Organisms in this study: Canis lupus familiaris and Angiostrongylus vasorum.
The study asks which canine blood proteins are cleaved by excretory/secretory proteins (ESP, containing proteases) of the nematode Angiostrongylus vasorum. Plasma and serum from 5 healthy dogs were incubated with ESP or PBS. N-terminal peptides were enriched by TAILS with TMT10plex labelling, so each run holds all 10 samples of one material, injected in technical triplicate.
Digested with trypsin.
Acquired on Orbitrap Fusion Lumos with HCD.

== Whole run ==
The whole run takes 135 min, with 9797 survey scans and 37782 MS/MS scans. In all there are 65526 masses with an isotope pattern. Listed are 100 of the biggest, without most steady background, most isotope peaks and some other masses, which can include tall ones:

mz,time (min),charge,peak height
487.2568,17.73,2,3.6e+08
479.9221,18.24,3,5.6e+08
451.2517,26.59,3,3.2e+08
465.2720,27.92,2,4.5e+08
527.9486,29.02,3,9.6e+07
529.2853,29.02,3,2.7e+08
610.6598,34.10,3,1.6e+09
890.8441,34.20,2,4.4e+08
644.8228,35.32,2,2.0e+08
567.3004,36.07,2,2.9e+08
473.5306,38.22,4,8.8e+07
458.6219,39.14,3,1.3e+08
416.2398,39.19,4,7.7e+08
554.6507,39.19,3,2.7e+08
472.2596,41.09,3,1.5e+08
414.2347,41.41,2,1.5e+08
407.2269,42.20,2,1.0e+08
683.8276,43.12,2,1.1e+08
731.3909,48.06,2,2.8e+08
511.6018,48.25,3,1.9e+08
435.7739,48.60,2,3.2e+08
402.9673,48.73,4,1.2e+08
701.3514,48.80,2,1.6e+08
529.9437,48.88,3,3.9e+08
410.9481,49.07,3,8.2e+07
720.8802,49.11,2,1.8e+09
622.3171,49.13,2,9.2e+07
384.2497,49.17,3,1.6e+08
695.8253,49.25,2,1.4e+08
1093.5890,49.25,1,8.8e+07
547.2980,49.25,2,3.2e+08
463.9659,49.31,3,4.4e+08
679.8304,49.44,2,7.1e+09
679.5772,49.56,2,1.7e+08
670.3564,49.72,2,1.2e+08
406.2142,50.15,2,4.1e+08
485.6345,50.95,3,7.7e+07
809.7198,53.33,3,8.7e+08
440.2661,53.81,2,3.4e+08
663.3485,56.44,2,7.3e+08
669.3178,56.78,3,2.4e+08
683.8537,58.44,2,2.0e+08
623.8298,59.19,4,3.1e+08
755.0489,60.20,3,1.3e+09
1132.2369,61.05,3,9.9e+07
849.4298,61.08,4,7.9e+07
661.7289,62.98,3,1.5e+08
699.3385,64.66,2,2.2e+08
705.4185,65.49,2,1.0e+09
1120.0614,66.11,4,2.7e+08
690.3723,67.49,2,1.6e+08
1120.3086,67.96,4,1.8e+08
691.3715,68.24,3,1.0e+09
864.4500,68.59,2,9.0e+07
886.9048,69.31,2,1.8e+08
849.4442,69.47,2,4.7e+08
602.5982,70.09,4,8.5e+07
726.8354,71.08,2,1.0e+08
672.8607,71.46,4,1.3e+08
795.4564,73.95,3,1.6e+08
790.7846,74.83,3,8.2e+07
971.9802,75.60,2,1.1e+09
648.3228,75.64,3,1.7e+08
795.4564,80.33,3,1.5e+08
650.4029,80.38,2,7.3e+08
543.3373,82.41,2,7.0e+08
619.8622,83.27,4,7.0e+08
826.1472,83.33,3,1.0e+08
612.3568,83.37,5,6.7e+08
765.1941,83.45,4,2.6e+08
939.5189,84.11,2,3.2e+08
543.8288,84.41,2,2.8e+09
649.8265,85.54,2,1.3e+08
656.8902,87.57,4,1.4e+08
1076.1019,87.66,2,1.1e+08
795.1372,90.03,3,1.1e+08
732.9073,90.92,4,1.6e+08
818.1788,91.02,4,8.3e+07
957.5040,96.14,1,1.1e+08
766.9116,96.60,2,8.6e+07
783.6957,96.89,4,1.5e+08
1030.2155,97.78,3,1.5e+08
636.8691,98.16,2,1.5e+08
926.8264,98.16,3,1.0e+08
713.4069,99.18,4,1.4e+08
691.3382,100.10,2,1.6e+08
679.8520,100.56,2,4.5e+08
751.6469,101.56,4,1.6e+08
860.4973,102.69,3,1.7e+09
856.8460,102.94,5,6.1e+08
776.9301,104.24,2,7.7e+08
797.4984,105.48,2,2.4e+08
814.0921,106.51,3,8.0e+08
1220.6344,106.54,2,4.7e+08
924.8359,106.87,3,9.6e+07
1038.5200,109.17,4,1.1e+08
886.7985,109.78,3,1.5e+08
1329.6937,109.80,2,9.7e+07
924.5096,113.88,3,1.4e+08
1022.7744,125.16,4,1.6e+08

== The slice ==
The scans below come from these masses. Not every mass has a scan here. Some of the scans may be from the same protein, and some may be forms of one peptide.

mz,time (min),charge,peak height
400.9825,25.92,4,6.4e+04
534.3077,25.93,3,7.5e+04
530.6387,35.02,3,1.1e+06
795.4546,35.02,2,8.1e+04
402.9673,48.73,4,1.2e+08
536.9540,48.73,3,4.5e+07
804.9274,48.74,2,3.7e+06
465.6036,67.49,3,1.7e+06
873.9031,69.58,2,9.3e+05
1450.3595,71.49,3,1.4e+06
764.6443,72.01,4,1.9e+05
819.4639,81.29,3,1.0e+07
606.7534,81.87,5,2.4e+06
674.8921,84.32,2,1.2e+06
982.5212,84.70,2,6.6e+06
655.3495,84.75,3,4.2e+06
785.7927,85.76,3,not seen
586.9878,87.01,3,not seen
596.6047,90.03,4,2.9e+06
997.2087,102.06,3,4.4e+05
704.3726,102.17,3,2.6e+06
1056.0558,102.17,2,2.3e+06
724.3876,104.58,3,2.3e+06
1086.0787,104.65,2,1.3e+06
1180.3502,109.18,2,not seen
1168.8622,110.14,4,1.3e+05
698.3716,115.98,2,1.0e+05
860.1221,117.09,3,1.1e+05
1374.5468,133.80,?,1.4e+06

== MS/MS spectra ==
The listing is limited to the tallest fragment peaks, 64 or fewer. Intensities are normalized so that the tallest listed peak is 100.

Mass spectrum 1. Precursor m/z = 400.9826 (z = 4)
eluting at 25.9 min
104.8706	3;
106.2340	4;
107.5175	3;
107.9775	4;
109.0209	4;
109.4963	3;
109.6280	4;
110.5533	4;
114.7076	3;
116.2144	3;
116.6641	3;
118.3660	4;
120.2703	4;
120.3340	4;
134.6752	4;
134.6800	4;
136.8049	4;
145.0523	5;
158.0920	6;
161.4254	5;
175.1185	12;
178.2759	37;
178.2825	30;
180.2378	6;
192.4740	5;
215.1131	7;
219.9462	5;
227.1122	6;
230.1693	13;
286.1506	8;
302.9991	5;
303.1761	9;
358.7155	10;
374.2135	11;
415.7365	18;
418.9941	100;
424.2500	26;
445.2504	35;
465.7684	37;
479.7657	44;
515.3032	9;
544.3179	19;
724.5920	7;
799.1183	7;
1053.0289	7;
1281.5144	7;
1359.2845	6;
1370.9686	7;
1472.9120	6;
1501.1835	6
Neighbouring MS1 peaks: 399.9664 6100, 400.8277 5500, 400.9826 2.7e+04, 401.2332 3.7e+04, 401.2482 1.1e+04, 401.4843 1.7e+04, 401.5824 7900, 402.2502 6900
Best candidate: SRDK[TMT6plex]NQVVAAAGR (very high)
Source protein: Phosphatidylinositol-glycan-specific phospholipase D (GPLD1, A0A8P0PCS1, Canis lupus)
Fragment annotation: y1 175.1185, y3 303.1761, y4 374.2135, y5 445.2504, y6 544.3179, b4++ 358.7155, b5++ 415.7365, b6++ 479.7657, y1-NH3 158.0920, y2-NH3 215.1131, y3-NH3 286.1506, b2-NH3 227.1122, intact tag 230.1693

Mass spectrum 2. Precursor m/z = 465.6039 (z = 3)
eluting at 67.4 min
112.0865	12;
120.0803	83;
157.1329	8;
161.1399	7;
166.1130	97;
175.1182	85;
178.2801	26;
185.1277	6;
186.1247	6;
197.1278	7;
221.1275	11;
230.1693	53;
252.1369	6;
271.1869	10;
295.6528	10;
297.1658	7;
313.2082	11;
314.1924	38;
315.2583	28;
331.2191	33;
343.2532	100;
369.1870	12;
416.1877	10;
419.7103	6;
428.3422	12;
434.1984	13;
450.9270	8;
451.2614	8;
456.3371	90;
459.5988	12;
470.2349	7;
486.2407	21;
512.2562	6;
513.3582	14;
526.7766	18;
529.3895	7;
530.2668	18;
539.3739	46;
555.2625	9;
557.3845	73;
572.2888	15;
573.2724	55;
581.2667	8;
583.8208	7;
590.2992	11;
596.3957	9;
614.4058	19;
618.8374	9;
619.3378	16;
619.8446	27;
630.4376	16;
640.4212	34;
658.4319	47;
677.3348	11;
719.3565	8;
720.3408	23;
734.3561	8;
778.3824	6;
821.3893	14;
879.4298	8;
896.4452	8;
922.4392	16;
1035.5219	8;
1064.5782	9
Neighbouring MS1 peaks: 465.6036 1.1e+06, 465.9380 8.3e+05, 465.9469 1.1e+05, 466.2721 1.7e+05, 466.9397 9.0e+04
Best candidate: [TMT6plex]-LLTTFSGDRR (very high)
Source protein: Phosphatidylinositol-glycan-specific phospholipase D (GPLD1, A0A8P0PCS1, Canis lupus)
Fragment annotation: y1 175.1182, y2 331.2191, y2++ 166.1130, y4++ 252.1369, y5 590.2992, y5++ 295.6528, y6++ 369.1870, y7++ 419.7103, y8++ 470.2349, y9++ 526.7766, b1 343.2532, b2 456.3371, b3 557.3845, b4 658.4319, b8 1064.5782, y2-H2O 313.2082, y2-NH3 314.1924, y4-NH3 486.2407, y5-H2O 572.2888, y5-NH3 573.2724, y6-H2O 719.3565, y6-NH3 720.3408, y7-NH3 821.3893, y8-NH3 922.4392, y9-NH3 1035.5219, b3-H2O 539.3739, b4-H2O 640.4212, a1 315.2583, a2 428.3422, a3 529.3895, a4 630.4376, precursor-H2O+++ 459.5988, int(SGDR) 416.1877, imm. R-NH3 112.0865, imm. F 120.0803, intact tag 230.1693

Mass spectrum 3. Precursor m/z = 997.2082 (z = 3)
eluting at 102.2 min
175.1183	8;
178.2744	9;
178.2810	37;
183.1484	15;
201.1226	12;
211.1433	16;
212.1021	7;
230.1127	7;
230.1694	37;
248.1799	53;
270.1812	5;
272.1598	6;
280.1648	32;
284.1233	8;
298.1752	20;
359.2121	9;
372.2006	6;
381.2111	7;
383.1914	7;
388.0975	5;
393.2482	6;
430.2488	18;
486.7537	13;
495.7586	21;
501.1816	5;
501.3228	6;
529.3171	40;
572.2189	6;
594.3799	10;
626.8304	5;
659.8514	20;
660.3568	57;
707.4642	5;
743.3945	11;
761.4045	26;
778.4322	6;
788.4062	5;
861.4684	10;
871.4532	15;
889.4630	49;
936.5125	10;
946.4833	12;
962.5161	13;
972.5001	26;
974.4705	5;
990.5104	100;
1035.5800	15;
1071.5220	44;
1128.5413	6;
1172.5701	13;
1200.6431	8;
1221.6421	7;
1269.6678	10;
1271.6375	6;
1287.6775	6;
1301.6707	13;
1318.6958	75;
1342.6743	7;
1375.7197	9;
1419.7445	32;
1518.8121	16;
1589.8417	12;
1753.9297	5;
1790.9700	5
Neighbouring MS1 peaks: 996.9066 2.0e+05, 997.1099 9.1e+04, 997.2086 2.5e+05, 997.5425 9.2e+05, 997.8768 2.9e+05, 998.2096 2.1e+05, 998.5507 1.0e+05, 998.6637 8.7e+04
Best candidate: no confident match

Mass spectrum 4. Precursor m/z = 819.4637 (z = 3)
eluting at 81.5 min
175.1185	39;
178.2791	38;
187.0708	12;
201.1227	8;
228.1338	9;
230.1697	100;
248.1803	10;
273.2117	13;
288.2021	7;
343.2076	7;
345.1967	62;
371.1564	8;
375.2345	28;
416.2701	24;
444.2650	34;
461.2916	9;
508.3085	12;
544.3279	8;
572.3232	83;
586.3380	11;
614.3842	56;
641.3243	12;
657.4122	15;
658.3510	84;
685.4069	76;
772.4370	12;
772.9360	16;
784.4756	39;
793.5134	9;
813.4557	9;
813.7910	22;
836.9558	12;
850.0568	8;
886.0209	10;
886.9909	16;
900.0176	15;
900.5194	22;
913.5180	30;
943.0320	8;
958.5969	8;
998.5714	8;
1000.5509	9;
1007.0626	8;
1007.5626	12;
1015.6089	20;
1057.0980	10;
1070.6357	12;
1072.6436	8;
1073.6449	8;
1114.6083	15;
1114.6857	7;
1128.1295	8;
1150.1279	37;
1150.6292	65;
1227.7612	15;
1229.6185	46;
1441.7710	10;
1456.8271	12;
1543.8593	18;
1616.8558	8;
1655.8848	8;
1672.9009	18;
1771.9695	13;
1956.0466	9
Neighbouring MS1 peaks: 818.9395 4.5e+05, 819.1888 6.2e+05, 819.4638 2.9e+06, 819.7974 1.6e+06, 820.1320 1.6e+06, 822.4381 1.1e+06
Best candidate: [TMT6plex]-EVQVVESGEDLVK[TMT6plex]PGGSLR (low)
Fragment annotation: y1 175.1185, y2 288.2021, y3 375.2345, y12 1456.8271, y13 1543.8593, y13++ 772.4370, y14 1672.9009, y14++ 836.9558, y15 1771.9695, b3 586.3380, b4 685.4069, b5 784.4756, b6 913.5180, b7 1000.5509, y14-NH3 1655.8848, a4 657.4122, precursor-H2O+++ 813.4557, precursor-NH3+++ 813.7910, intact tag 230.1697, y13++ 13C 772.9360

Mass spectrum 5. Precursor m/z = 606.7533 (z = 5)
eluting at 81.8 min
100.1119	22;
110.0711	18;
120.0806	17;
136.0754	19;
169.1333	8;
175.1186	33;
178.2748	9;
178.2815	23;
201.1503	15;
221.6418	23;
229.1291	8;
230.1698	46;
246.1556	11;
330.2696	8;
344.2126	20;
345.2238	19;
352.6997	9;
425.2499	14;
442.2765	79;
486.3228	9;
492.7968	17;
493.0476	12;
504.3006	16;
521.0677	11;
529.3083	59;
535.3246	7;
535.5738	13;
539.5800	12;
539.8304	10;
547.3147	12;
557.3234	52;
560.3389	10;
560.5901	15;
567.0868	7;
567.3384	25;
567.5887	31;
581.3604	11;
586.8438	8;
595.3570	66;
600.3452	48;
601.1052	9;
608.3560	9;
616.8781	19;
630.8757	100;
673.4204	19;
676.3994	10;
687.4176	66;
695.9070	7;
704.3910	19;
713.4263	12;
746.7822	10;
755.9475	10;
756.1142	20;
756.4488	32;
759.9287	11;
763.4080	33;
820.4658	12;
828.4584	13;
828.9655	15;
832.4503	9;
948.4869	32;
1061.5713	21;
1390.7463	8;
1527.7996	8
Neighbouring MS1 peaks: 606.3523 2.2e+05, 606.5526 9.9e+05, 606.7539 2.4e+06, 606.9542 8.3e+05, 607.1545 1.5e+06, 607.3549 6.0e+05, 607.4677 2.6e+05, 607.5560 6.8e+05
Best candidate: [TMT6plex]-NVNFQK[TMT6plex]AIHEK[TMT6plex]LGQYASPAAR (moderate)
Fragment annotation: y1 175.1186, y2 246.1556, y11++ 695.9070, b1 344.2126, b3 557.3234, b4 704.3910, b5 832.4503, b6++ 595.3570, b7++ 630.8757, b8++ 687.4176, b9++ 755.9475, b9+++ 504.3006, b10++ 820.4658, b10+++ 547.3147, y2-NH3 229.1291, b6-NH3++ 586.8438, a4 676.3994, imm. H 110.0711, imm. F 120.0806, imm. Y 136.0754, intact tag 230.1698

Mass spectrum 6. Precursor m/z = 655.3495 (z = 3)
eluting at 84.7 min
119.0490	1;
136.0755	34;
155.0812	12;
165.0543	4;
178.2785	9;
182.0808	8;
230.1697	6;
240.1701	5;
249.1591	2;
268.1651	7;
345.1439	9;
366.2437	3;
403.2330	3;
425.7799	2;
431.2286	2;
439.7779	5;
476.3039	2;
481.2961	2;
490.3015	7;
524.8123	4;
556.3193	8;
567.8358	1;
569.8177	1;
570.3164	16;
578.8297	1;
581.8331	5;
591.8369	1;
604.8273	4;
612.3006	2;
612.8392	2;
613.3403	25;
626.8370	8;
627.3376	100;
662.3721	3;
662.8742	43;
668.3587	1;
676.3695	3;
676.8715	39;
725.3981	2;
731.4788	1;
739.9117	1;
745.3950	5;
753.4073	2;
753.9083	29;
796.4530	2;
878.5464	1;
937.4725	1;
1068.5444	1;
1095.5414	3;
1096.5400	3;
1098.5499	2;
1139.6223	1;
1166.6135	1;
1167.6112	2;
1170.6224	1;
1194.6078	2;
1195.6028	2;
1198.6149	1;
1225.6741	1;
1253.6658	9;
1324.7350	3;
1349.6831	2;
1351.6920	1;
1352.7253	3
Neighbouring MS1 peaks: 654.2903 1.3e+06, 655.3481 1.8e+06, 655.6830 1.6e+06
Best candidate: [TMT6plex]-SGK[TMT6plex]FTC[Carbamidomethyl]NVPGIYY (very high)
Source protein: Adiponectin A (C1QB, J9P1G2, Canis lupus)
Fragment annotation: y1 182.0808, y2 345.1439, y5 612.3006, b3 731.4788, b3++ 366.2437, b4 878.5464, b4++ 439.7779, b5++ 490.3015, b6 1139.6223, b6++ 570.3164, b7 1253.6658, b7++ 627.3376, b8 1352.7253, b8++ 676.8715, b9++ 725.3981, b10++ 753.9083, b5-H2O++ 481.2961, b8-NH3++ 668.3587, b10-NH3++ 745.3950, a7 1225.6741, a8 1324.7350, int(PG) 155.0812, int(PGI) 268.1651, int(PGIY) 431.2286, imm. Y 136.0755, intact tag 230.1697

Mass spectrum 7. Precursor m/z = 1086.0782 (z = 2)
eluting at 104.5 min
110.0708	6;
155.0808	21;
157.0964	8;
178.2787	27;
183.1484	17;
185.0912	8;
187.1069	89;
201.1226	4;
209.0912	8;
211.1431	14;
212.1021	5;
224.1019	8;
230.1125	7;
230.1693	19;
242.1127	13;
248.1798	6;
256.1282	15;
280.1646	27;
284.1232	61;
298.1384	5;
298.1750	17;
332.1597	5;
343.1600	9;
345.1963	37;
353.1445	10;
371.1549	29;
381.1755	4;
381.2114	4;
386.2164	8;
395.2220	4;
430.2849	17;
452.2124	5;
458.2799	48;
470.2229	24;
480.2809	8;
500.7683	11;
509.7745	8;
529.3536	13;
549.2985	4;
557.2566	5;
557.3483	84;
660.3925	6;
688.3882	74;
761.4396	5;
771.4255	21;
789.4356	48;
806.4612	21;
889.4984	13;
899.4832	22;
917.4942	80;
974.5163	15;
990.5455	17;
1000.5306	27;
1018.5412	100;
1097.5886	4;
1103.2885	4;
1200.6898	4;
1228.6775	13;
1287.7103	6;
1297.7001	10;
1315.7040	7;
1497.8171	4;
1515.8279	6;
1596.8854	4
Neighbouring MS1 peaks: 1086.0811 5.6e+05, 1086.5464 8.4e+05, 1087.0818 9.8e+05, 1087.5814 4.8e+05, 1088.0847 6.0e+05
Best candidate: [TMT6plex]-DIVMTQTPLSLSVSPGEPA (very high)
Source protein: Ig kappa chain V region GOM (P01618, Canis lupus)
Fragment annotation: y2 187.1069, y5 470.2229, y6 557.2566, b1 345.1963, b2 458.2799, b3 557.3483, b4 688.3882, b5 789.4356, b6 917.4942, b7 1018.5412, b9 1228.6775, b10 1315.7040, b12 1515.8279, y3-H2O 298.1384, y5-H2O 452.2124, b5-H2O 771.4255, b6-H2O 899.4832, b7-H2O 1000.5306, b8-H2O 1097.5886, b10-H2O 1297.7001, b12-H2O 1497.8171, b13-H2O 1596.8854, a2 430.2849, a3 529.3536, a4 660.3925, a5 761.4396, a6 889.4984, a7 990.5455, a9 1200.6898, a10 1287.7103, int(PG) 155.0808, int(SP-CO) 157.0964, int(PL-CO) 183.1484, int(SP) 185.0912, int(LS) 201.1226, int(PL) 211.1431, int(TQ-H2O) 212.1021, int(SPG-H2O) 224.1019, int(TQ) 230.1125, int(SPG) 242.1127, int(PLS-H2O) 280.1646, int(PGE) 284.1232, int(PLS) 298.1750, int(SPGE) 371.1549, int(PGEP) 381.1755, intact tag 230.1693

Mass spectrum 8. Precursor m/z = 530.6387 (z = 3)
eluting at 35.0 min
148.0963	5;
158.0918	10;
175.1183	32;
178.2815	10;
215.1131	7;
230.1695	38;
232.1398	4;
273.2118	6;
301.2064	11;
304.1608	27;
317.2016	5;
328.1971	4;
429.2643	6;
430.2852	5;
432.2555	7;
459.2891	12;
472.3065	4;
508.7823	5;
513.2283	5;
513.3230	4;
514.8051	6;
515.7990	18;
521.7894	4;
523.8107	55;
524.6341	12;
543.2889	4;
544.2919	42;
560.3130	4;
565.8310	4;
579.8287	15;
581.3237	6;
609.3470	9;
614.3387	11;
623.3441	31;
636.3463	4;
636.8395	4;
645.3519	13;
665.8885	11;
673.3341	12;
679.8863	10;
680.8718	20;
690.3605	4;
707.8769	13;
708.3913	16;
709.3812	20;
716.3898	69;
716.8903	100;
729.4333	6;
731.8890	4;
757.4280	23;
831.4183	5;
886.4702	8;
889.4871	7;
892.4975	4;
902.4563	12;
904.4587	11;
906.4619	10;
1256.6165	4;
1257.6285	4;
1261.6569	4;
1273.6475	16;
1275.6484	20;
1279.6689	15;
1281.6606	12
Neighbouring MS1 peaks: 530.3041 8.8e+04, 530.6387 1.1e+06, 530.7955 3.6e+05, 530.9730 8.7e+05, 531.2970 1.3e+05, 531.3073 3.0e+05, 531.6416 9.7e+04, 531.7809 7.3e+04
Best candidate: [TMT6plex]-AQDEK[TMT6plex]QSLGR (very high)
Source protein: Phosphatidylinositol-glycan-specific phospholipase D (GPLD1, A0A8P0PCS1, Canis lupus)
Fragment annotation: y1 175.1183, y2 232.1398, y4 432.2555, y5 560.3130, y6++ 459.2891, y7++ 523.8107, y8++ 581.3237, y9++ 645.3519, b1 301.2064, b2 429.2643, b3 544.2919, b4 673.3341, b5++ 515.7990, b6++ 579.8287, b7++ 623.3441, b8++ 679.8863, b9++ 708.3913, y1-NH3 158.0918, y2-NH3 215.1131, y3-NH3 328.1971, y5-NH3 543.2889, y7-H2O++ 514.8051, y9-H2O++ 636.3463, y9-NH3++ 636.8395, b7-H2O++ 614.3387, a1 273.2118, precursor-H2O+++ 524.6341, intact tag 230.1695

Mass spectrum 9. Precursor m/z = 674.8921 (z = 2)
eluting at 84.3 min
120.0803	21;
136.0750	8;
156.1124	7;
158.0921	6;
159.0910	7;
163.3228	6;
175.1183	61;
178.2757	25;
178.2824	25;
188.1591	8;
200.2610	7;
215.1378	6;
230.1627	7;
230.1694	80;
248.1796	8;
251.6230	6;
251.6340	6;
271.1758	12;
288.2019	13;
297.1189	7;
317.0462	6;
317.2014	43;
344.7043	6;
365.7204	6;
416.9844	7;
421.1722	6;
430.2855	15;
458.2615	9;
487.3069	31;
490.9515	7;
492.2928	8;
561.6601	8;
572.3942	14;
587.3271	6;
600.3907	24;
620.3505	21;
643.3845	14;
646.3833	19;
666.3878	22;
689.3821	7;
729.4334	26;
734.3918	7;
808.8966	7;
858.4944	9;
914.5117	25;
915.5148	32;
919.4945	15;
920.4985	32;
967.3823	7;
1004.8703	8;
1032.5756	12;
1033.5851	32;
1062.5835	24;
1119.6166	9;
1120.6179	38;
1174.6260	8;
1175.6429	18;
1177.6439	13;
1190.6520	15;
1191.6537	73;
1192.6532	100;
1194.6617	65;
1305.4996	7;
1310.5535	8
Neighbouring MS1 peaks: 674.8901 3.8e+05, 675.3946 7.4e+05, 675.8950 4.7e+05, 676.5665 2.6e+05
Best candidate: [TMT6plex]-SLGIEQGFLR (very high)
Source protein: Phosphatidylinositol-glycan-specific phospholipase D (GPLD1, A0A8P0PCS1, Canis lupus)
Fragment annotation: y1 175.1183, y2 288.2019, y4 492.2928, y5 620.3505, y8 919.4945, y9 1032.5756, b1 317.2014, b2 430.2855, b3 487.3069, b4 600.3907, b5 729.4334, b7 914.5117, y1-NH3 158.0921, y2-NH3 271.1758, a4 572.3942, imm. F 120.0803, intact tag 230.1694

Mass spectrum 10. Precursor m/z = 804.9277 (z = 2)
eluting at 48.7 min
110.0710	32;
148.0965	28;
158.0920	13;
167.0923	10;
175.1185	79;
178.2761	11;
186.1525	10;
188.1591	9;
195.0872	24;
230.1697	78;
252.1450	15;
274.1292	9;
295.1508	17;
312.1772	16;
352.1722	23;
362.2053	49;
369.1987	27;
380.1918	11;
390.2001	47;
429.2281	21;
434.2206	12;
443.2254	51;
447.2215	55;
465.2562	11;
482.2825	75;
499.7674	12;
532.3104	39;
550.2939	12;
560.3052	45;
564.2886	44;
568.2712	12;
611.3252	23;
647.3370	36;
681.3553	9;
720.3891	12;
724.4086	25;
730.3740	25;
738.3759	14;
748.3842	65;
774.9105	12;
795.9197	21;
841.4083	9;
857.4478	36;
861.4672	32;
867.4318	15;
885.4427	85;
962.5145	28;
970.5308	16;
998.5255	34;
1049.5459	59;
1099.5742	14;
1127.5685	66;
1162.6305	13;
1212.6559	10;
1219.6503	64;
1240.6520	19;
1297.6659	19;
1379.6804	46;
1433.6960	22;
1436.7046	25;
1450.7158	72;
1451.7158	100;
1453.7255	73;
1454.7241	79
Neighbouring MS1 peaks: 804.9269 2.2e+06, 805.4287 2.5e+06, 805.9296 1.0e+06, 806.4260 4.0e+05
Best candidate: [TMT6plex]-C[Carbamidomethyl]GISTHIEIGHR (very high)
Source protein: Phosphatidylinositol-glycan-specific phospholipase D (GPLD1, A0A8P0PCS1, Canis lupus)
Fragment annotation: y1 175.1185, y2 312.1772, y3 369.1987, y4 482.2825, y5 611.3252, y6 724.4086, y7 861.4672, y8 962.5145, y9 1049.5459, y10 1162.6305, y11 1219.6503, b1 390.2001, b2 447.2215, b3 560.3052, b4 647.3370, b5 748.3842, b6 885.4427, b6++ 443.2254, b7 998.5255, b7++ 499.7674, b8 1127.5685, b8++ 564.2886, b9 1240.6520, b10 1297.6659, y1-NH3 158.0920, y2-NH3 295.1508, y3-NH3 352.1722, y4-NH3 465.2562, b5-H2O 730.3740, b6-H2O 867.4318, b6-H2O++ 434.2206, a1 362.2053, a3 532.3104, a5 720.3891, a6 857.4478, a7 970.5308, a8 1099.5742, a9 1212.6559, precursor-H2O++ 795.9197, int(GH-CO) 167.0923, int(GH) 195.0872, int(HIE) 380.1918, imm. H 110.0710, intact tag 230.1697

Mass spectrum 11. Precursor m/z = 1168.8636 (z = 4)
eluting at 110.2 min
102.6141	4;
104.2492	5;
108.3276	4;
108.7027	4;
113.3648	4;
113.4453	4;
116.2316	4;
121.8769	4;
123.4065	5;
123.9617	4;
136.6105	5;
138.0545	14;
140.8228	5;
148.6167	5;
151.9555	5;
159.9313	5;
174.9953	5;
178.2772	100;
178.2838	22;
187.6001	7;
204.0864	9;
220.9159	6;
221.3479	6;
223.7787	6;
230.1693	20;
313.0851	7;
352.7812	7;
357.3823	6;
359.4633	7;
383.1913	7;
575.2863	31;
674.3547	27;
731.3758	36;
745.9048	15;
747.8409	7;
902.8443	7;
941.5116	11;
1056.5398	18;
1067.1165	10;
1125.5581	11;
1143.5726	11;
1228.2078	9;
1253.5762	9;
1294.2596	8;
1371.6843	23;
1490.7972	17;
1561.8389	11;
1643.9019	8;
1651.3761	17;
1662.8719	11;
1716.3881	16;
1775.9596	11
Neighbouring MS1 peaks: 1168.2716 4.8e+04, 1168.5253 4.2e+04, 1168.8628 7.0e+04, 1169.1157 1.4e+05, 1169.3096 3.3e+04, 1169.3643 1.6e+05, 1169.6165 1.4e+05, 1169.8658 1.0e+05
Best candidate: [TMT6plex]-SEEVGPLDSVEPTEEEENQVIK[TMT6plex]LTAPVEIGMK[TMT6plex]MNSR (high)
Source protein: Promotilin (A0A8C0RCH9, Canis lupus)
Fragment annotation: y11 1490.7972, y11++ 745.9048, y12 1561.8389, y13 1662.8719, y14 1775.9596, y15++ 1067.1165, y25++ 1651.3761, b3 575.2863, b4 674.3547, b5 731.3758, b7 941.5116, b8 1056.5398, b9 1143.5726, b11 1371.6843, y18-H2O++ 1228.2078, b9-H2O 1125.5581, int(EVGP) 383.1913, intact tag 230.1693

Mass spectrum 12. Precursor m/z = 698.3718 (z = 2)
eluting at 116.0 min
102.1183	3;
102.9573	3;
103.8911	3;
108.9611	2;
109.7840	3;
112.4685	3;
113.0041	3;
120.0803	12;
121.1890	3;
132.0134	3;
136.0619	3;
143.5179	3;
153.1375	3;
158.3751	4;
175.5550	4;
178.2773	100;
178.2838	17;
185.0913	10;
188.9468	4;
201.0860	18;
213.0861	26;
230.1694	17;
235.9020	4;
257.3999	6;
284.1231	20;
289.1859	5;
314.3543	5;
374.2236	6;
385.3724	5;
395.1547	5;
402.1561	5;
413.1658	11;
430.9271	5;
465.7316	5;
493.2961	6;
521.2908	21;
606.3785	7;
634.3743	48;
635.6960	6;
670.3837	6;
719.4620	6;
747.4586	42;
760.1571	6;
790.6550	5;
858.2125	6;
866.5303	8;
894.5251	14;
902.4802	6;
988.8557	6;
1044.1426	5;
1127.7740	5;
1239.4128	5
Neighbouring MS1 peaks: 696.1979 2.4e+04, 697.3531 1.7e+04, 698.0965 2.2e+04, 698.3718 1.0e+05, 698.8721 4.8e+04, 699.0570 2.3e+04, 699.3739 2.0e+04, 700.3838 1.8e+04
Best candidate: [TMT6plex]-SGFLLFPDAEA (very high)
Source protein: Adiponectin A (C1QB, J9P1G2, Canis lupus)
Fragment annotation: b2 374.2236, b3 521.2908, b4 634.3743, b5 747.4586, b6 894.5251, y2-H2O 201.0860, a3 493.2961, a4 606.3785, a5 719.4620, a6 866.5303, int(PDA) 284.1231, int(PDAE) 413.1658, imm. F 120.0803, intact tag 230.1694

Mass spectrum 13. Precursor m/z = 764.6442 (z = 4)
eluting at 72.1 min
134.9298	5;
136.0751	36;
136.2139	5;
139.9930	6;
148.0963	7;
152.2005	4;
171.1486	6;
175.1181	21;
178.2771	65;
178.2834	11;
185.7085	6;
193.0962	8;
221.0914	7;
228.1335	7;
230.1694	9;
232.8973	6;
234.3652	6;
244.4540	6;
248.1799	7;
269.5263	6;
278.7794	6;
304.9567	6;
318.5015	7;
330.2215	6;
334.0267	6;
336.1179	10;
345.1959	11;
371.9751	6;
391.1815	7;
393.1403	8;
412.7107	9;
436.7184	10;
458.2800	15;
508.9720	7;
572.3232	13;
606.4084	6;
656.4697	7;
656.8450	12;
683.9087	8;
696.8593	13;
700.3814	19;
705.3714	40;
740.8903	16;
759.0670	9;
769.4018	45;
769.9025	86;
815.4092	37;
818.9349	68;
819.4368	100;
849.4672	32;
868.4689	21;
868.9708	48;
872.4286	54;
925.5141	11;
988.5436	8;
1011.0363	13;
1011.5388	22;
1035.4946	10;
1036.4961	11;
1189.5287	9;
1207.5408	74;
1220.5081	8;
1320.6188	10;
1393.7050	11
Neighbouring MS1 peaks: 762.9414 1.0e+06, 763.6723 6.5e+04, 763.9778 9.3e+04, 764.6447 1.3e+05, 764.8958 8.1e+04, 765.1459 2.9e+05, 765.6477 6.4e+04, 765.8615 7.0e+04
Best candidate: [TMT6plex]-DLNQDGYGDLVVGAPGYSRPGHVQVGR (very high)
Source protein: Phosphatidylinositol-glycan-specific phospholipase D (GPLD1, A0A8P0PCS1, Canis lupus)
Fragment annotation: y1 175.1181, y8 849.4672, y12++ 656.8450, y13++ 705.3714, y14++ 740.8903, y15++ 769.4018, y16++ 818.9349, y17++ 868.4689, y20++ 1011.0363, b1 345.1959, b2 458.2800, b3 572.3232, b4 700.3814, b5 815.4092, b6 872.4286, b7 1035.4946, b9 1207.5408, b10 1320.6188, y9-NH3 988.5436, y13-NH3++ 696.8593, b9-H2O 1189.5287, int(GY-CO) 193.0962, int(GY) 221.0914, int(LN) 228.1335, int(DGY) 336.1179, int(DGYG) 393.1403, imm. Y 136.0751, intact tag 230.1694, y16++ 13C 819.4368, y20++ 13C 1011.5388, b7 13C 1036.4961

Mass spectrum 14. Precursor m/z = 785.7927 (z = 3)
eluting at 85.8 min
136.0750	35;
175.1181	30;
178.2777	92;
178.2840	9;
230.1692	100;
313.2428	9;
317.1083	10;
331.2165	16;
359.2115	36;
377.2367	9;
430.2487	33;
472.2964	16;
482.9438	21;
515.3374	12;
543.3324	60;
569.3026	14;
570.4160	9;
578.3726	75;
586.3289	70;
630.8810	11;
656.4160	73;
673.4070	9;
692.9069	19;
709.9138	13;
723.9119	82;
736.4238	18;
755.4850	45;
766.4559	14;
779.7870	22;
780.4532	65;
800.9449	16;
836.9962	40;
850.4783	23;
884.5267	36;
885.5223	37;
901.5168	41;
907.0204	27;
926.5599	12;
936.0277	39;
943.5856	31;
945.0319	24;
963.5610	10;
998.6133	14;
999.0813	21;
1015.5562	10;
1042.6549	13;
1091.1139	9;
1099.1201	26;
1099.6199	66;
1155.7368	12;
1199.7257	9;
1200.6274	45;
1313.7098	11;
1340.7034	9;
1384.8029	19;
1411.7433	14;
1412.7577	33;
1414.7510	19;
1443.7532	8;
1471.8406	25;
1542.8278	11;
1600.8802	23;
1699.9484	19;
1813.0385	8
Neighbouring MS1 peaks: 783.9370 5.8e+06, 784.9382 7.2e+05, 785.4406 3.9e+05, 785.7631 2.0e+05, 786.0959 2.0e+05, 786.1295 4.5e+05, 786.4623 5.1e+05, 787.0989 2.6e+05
Best candidate: [TMT6plex]-VQLVETEGDLVK[TMT6plex]PGGSLR (moderate)
Source protein: Ig-like domain-containing protein (A0A8C0M349, Canis lupus), if the peptide is right
Fragment annotation: y1 175.1181, y6 586.3289, y7 943.5856, y7++ 472.2964, y8 1042.6549, y9 1155.7368, y9++ 578.3726, b9 1200.6274, b10 1313.7098, b12++ 885.5223, y6-NH3 569.3026, y7-NH3 926.5599, precursor-H2O+++ 779.7870, int(LVK[TMT6plex]) 570.4160, intact tag 230.1692

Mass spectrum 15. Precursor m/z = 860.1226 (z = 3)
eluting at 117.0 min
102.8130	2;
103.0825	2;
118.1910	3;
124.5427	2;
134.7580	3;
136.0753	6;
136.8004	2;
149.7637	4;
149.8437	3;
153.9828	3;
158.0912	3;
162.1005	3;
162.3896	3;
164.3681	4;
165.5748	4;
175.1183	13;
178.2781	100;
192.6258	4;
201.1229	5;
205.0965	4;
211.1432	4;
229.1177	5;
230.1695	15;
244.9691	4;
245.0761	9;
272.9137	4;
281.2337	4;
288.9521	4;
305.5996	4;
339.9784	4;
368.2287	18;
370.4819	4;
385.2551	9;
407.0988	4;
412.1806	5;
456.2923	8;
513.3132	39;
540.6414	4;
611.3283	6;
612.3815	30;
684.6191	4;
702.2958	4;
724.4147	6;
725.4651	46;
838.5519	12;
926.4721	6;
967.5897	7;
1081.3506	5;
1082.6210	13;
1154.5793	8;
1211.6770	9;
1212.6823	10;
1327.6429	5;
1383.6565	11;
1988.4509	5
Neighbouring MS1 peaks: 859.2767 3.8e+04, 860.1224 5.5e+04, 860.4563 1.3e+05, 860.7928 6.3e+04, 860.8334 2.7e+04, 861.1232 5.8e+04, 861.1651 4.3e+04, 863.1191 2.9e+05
Best candidate: FGGVLHLSDLDGDGLDEIIVGAPLR (very high)
Source protein: Phosphatidylinositol-glycan-specific phospholipase D (GPLD1, A0A8P0PCS1, Canis lupus)
Fragment annotation: y1 175.1183, y3 385.2551, y4 456.2923, y5 513.3132, y6 612.3815, y7 725.4651, y8 838.5519, y9 967.5897, y10 1082.6210, b2 205.0965, b6 611.3283, b7 724.4147, b9 926.4721, b11 1154.5793, b14 1383.6565, y1-NH3 158.0912, y3-NH3 368.2287, int(LS) 201.1229, int(PL) 211.1432, int(DL) 229.1177, int(DE) 245.0761

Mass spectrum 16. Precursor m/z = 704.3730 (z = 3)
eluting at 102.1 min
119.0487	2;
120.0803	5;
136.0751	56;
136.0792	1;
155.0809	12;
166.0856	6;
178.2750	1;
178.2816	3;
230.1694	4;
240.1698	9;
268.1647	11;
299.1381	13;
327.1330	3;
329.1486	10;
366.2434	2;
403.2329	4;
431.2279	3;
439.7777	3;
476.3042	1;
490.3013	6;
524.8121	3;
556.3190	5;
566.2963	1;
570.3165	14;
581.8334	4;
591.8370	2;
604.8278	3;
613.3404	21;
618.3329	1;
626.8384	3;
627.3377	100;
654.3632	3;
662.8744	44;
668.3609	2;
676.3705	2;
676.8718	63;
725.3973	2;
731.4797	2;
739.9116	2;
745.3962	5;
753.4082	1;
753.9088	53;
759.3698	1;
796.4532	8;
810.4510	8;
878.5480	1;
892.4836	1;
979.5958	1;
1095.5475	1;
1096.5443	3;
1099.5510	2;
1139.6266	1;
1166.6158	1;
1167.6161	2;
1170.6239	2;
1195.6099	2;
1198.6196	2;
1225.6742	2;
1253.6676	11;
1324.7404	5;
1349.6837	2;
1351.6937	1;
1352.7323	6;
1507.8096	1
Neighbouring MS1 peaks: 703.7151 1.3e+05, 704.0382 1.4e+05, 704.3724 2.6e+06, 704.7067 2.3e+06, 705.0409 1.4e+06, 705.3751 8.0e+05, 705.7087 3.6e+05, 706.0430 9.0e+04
Against scan 6, this peptide measures about 147.07 Da heavier. Recurring here: scan 6's b6, b6++, b7, b7++, b8, b8++, b9++ and b10++. Shifted by that mass: that scan's y1 to 329.1486 (y2 here), y5 to 759.3698 (y6 here).
Best candidate: [TMT6plex]-SGK[TMT6plex]FTC[Carbamidomethyl]NVPGIYYF (very high)
Source protein: Adiponectin A (C1QB, J9P1G2, Canis lupus)
Fragment annotation: y1 166.0856, y2 329.1486, y6 759.3698, b3 731.4797, b3++ 366.2434, b4 878.5480, b4++ 439.7777, b5 979.5958, b5++ 490.3013, b6 1139.6266, b6++ 570.3165, b7 1253.6676, b7++ 627.3377, b8 1352.7323, b8++ 676.8718, b9++ 725.3973, b10++ 753.9088, b11++ 810.4510, b7-H2O++ 618.3329, b8-NH3++ 668.3609, b10-NH3++ 745.3962, a7 1225.6742, a8 1324.7404, int(PG) 155.0809, int(PGI) 268.1647, int(YY-CO) 299.1381, int(YY) 327.1330, int(PGIY) 431.2279, imm. F 120.0803, imm. Y 136.0751, intact tag 230.1694

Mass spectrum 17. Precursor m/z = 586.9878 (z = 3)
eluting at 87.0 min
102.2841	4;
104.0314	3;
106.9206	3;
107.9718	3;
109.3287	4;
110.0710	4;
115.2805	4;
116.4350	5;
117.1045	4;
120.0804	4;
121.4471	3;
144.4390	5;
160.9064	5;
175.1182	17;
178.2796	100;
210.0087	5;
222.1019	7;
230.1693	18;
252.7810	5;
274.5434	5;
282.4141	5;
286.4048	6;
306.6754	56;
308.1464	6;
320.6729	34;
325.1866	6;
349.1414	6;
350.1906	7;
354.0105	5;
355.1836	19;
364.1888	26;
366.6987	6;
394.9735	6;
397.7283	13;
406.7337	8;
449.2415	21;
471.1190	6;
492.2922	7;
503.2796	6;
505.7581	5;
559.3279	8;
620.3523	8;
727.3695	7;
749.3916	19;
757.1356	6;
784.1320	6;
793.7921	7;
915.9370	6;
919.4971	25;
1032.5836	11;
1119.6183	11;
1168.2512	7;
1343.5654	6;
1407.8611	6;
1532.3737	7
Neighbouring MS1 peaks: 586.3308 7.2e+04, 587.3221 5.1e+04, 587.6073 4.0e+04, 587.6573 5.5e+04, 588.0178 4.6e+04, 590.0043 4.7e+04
Relative to scan 9, the neutral mass is about 410.17 Da heavier. Shared peaks include scan 9's y1, y4, y5, y8 and y9. Shifted by that mass: scan 9's b1 to 727.3695 (b4 here).
Best candidate: [TMT6plex]-SWHSLGIEQGFLR (very high)
Source protein: Phosphatidylinositol-glycan-specific phospholipase D (GPLD1, A0A8P0PCS1, Canis lupus)
Fragment annotation: y1 175.1182, y4 492.2922, y5 620.3523, y6 749.3916, y8 919.4971, y9 1032.5836, y10 1119.6183, b2 503.2796, b3++ 320.6729, b4 727.3695, b4++ 364.1888, b6++ 449.2415, b4-H2O++ 355.1836, imm. H 110.0710, imm. F 120.0804, intact tag 230.1693

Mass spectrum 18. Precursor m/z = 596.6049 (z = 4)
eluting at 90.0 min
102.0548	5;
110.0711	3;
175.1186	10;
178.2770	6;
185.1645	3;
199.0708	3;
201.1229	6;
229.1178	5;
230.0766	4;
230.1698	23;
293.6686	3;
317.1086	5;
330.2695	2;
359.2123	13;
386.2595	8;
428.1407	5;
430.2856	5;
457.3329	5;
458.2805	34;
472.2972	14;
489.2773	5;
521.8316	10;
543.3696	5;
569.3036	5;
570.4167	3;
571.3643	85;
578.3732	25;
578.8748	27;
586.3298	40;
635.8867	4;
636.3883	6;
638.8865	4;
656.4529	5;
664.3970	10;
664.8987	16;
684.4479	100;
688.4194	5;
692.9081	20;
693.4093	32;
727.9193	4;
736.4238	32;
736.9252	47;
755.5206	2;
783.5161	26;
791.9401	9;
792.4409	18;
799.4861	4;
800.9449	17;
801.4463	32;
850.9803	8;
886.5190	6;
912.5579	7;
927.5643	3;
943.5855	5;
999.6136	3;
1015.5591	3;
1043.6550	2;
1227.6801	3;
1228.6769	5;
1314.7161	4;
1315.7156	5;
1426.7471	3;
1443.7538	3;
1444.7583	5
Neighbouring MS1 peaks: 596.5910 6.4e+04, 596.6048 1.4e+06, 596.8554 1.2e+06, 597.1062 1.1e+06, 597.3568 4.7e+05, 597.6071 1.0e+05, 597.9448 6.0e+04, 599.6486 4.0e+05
Best candidate: not identified

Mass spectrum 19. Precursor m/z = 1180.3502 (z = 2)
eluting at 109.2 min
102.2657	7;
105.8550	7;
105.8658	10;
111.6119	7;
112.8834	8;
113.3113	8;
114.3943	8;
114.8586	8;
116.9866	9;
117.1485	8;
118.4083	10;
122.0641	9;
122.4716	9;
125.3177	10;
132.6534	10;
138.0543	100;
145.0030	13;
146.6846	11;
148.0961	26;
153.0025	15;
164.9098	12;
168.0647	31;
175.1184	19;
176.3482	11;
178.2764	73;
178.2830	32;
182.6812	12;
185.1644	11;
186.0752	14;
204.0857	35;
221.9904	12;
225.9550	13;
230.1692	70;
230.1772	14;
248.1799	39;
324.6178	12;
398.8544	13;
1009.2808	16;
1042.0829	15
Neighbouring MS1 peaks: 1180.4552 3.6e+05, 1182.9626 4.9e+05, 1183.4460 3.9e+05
Best candidate: no peptide assigned

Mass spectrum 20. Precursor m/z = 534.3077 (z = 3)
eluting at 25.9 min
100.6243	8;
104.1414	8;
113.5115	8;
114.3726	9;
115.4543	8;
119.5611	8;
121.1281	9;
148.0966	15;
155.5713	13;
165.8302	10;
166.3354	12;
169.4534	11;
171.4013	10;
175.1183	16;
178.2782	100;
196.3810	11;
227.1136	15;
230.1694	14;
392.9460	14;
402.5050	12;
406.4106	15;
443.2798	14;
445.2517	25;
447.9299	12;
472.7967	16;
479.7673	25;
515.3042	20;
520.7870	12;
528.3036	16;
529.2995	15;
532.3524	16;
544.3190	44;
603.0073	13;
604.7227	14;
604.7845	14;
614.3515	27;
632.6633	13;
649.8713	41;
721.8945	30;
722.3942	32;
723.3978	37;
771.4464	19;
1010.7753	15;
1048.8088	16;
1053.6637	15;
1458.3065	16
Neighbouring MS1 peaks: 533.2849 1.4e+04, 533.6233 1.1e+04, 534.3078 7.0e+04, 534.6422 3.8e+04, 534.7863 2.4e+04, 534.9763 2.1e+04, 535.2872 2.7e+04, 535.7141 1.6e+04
The same neutral mass as scan 1, at another charge and at about the same time. Shared peaks include scan 1's b6++, y1, y5 and y6.
Best candidate: SRDK[TMT6plex]NQVVAAAGR (very high)
Source protein: Phosphatidylinositol-glycan-specific phospholipase D (GPLD1, A0A8P0PCS1, Canis lupus)
Fragment annotation: y1 175.1183, y5 445.2517, y6 544.3190, y8 771.4464, b6++ 479.7673, b7++ 529.2995, b9++ 614.3515, b10++ 649.8713, b2-NH3 227.1136, b7-NH3++ 520.7870, precursor-H2O+++ 528.3036, intact tag 230.1694

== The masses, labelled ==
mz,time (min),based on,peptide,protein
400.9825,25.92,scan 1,SRDK[TMT6plex]NQVVAAAGR,GPLD1
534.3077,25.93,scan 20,SRDK[TMT6plex]NQVVAAAGR,GPLD1
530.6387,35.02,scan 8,[TMT6plex]-AQDEK[TMT6plex]QSLGR,GPLD1
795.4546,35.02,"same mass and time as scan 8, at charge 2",[TMT6plex]-AQDEK[TMT6plex]QSLGR,GPLD1
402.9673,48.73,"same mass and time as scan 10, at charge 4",[TMT6plex]-C[Carbamidomethyl]GISTHIEIGHR,GPLD1
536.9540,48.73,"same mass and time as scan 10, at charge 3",[TMT6plex]-C[Carbamidomethyl]GISTHIEIGHR,GPLD1
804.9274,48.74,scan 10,[TMT6plex]-C[Carbamidomethyl]GISTHIEIGHR,GPLD1
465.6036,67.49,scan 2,[TMT6plex]-LLTTFSGDRR,GPLD1
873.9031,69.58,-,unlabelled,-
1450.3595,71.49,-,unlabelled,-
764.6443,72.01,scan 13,[TMT6plex]-DLNQDGYGDLVVGAPGYSRPGHVQVGR,GPLD1
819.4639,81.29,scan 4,[TMT6plex]-EVQVVESGEDLVK[TMT6plex]PGGSLR (only a guess),-
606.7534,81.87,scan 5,[TMT6plex]-NVNFQK[TMT6plex]AIHEK[TMT6plex]LGQYASPAAR (uncertain),-
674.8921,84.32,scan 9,[TMT6plex]-SLGIEQGFLR,GPLD1
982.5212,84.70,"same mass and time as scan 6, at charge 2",[TMT6plex]-SGK[TMT6plex]FTC[Carbamidomethyl]NVPGIYY,C1QB
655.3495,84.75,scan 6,[TMT6plex]-SGK[TMT6plex]FTC[Carbamidomethyl]NVPGIYY,C1QB
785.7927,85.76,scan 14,[TMT6plex]-VQLVETEGDLVK[TMT6plex]PGGSLR (uncertain),"Ig-like domain-containing protein (A0A8C0M349), if the peptide is right"
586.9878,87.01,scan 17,[TMT6plex]-SWHSLGIEQGFLR,GPLD1
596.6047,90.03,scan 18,unlabelled,-
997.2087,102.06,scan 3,unlabelled,-
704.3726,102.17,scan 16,[TMT6plex]-SGK[TMT6plex]FTC[Carbamidomethyl]NVPGIYYF,C1QB
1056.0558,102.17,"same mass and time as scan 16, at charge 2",[TMT6plex]-SGK[TMT6plex]FTC[Carbamidomethyl]NVPGIYYF,C1QB
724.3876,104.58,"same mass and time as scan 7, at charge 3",[TMT6plex]-DIVMTQTPLSLSVSPGEPA,Ig kappa chain V region GOM (P01618)
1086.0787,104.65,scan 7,[TMT6plex]-DIVMTQTPLSLSVSPGEPA,Ig kappa chain V region GOM (P01618)
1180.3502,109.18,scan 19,unlabelled,-
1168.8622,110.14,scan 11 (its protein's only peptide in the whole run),[TMT6plex]-SEEVGPLDSVEPTEEEENQVIK[TMT6plex]LTAPVEIGMK[TMT6plex]MNSR,Promotilin (A0A8C0RCH9) (rests on one peptide)
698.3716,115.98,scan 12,[TMT6plex]-SGFLLFPDAEA,C1QB
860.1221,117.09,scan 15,FGGVLHLSDLDGDGLDEIIVGAPLR,GPLD1
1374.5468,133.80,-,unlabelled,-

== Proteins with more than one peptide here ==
- Scans 1, 2, 8, 9, 10, 13, 15, 17 and 20: 8 peptides of Phosphatidylinositol-glycan-specific phospholipase D (GPLD1, A0A8P0PCS1, Canis lupus). These scans cover residues 27-38, 134-146, 391-417, 616-625, 707-716, 720-744 and 811-823 of its 842 residues.
- Scans 6, 12 and 16: 3 peptides of Adiponectin A (C1QB, J9P1G2, Canis lupus). These scans cover residues 154-167 and 240-250 of its 250 residues.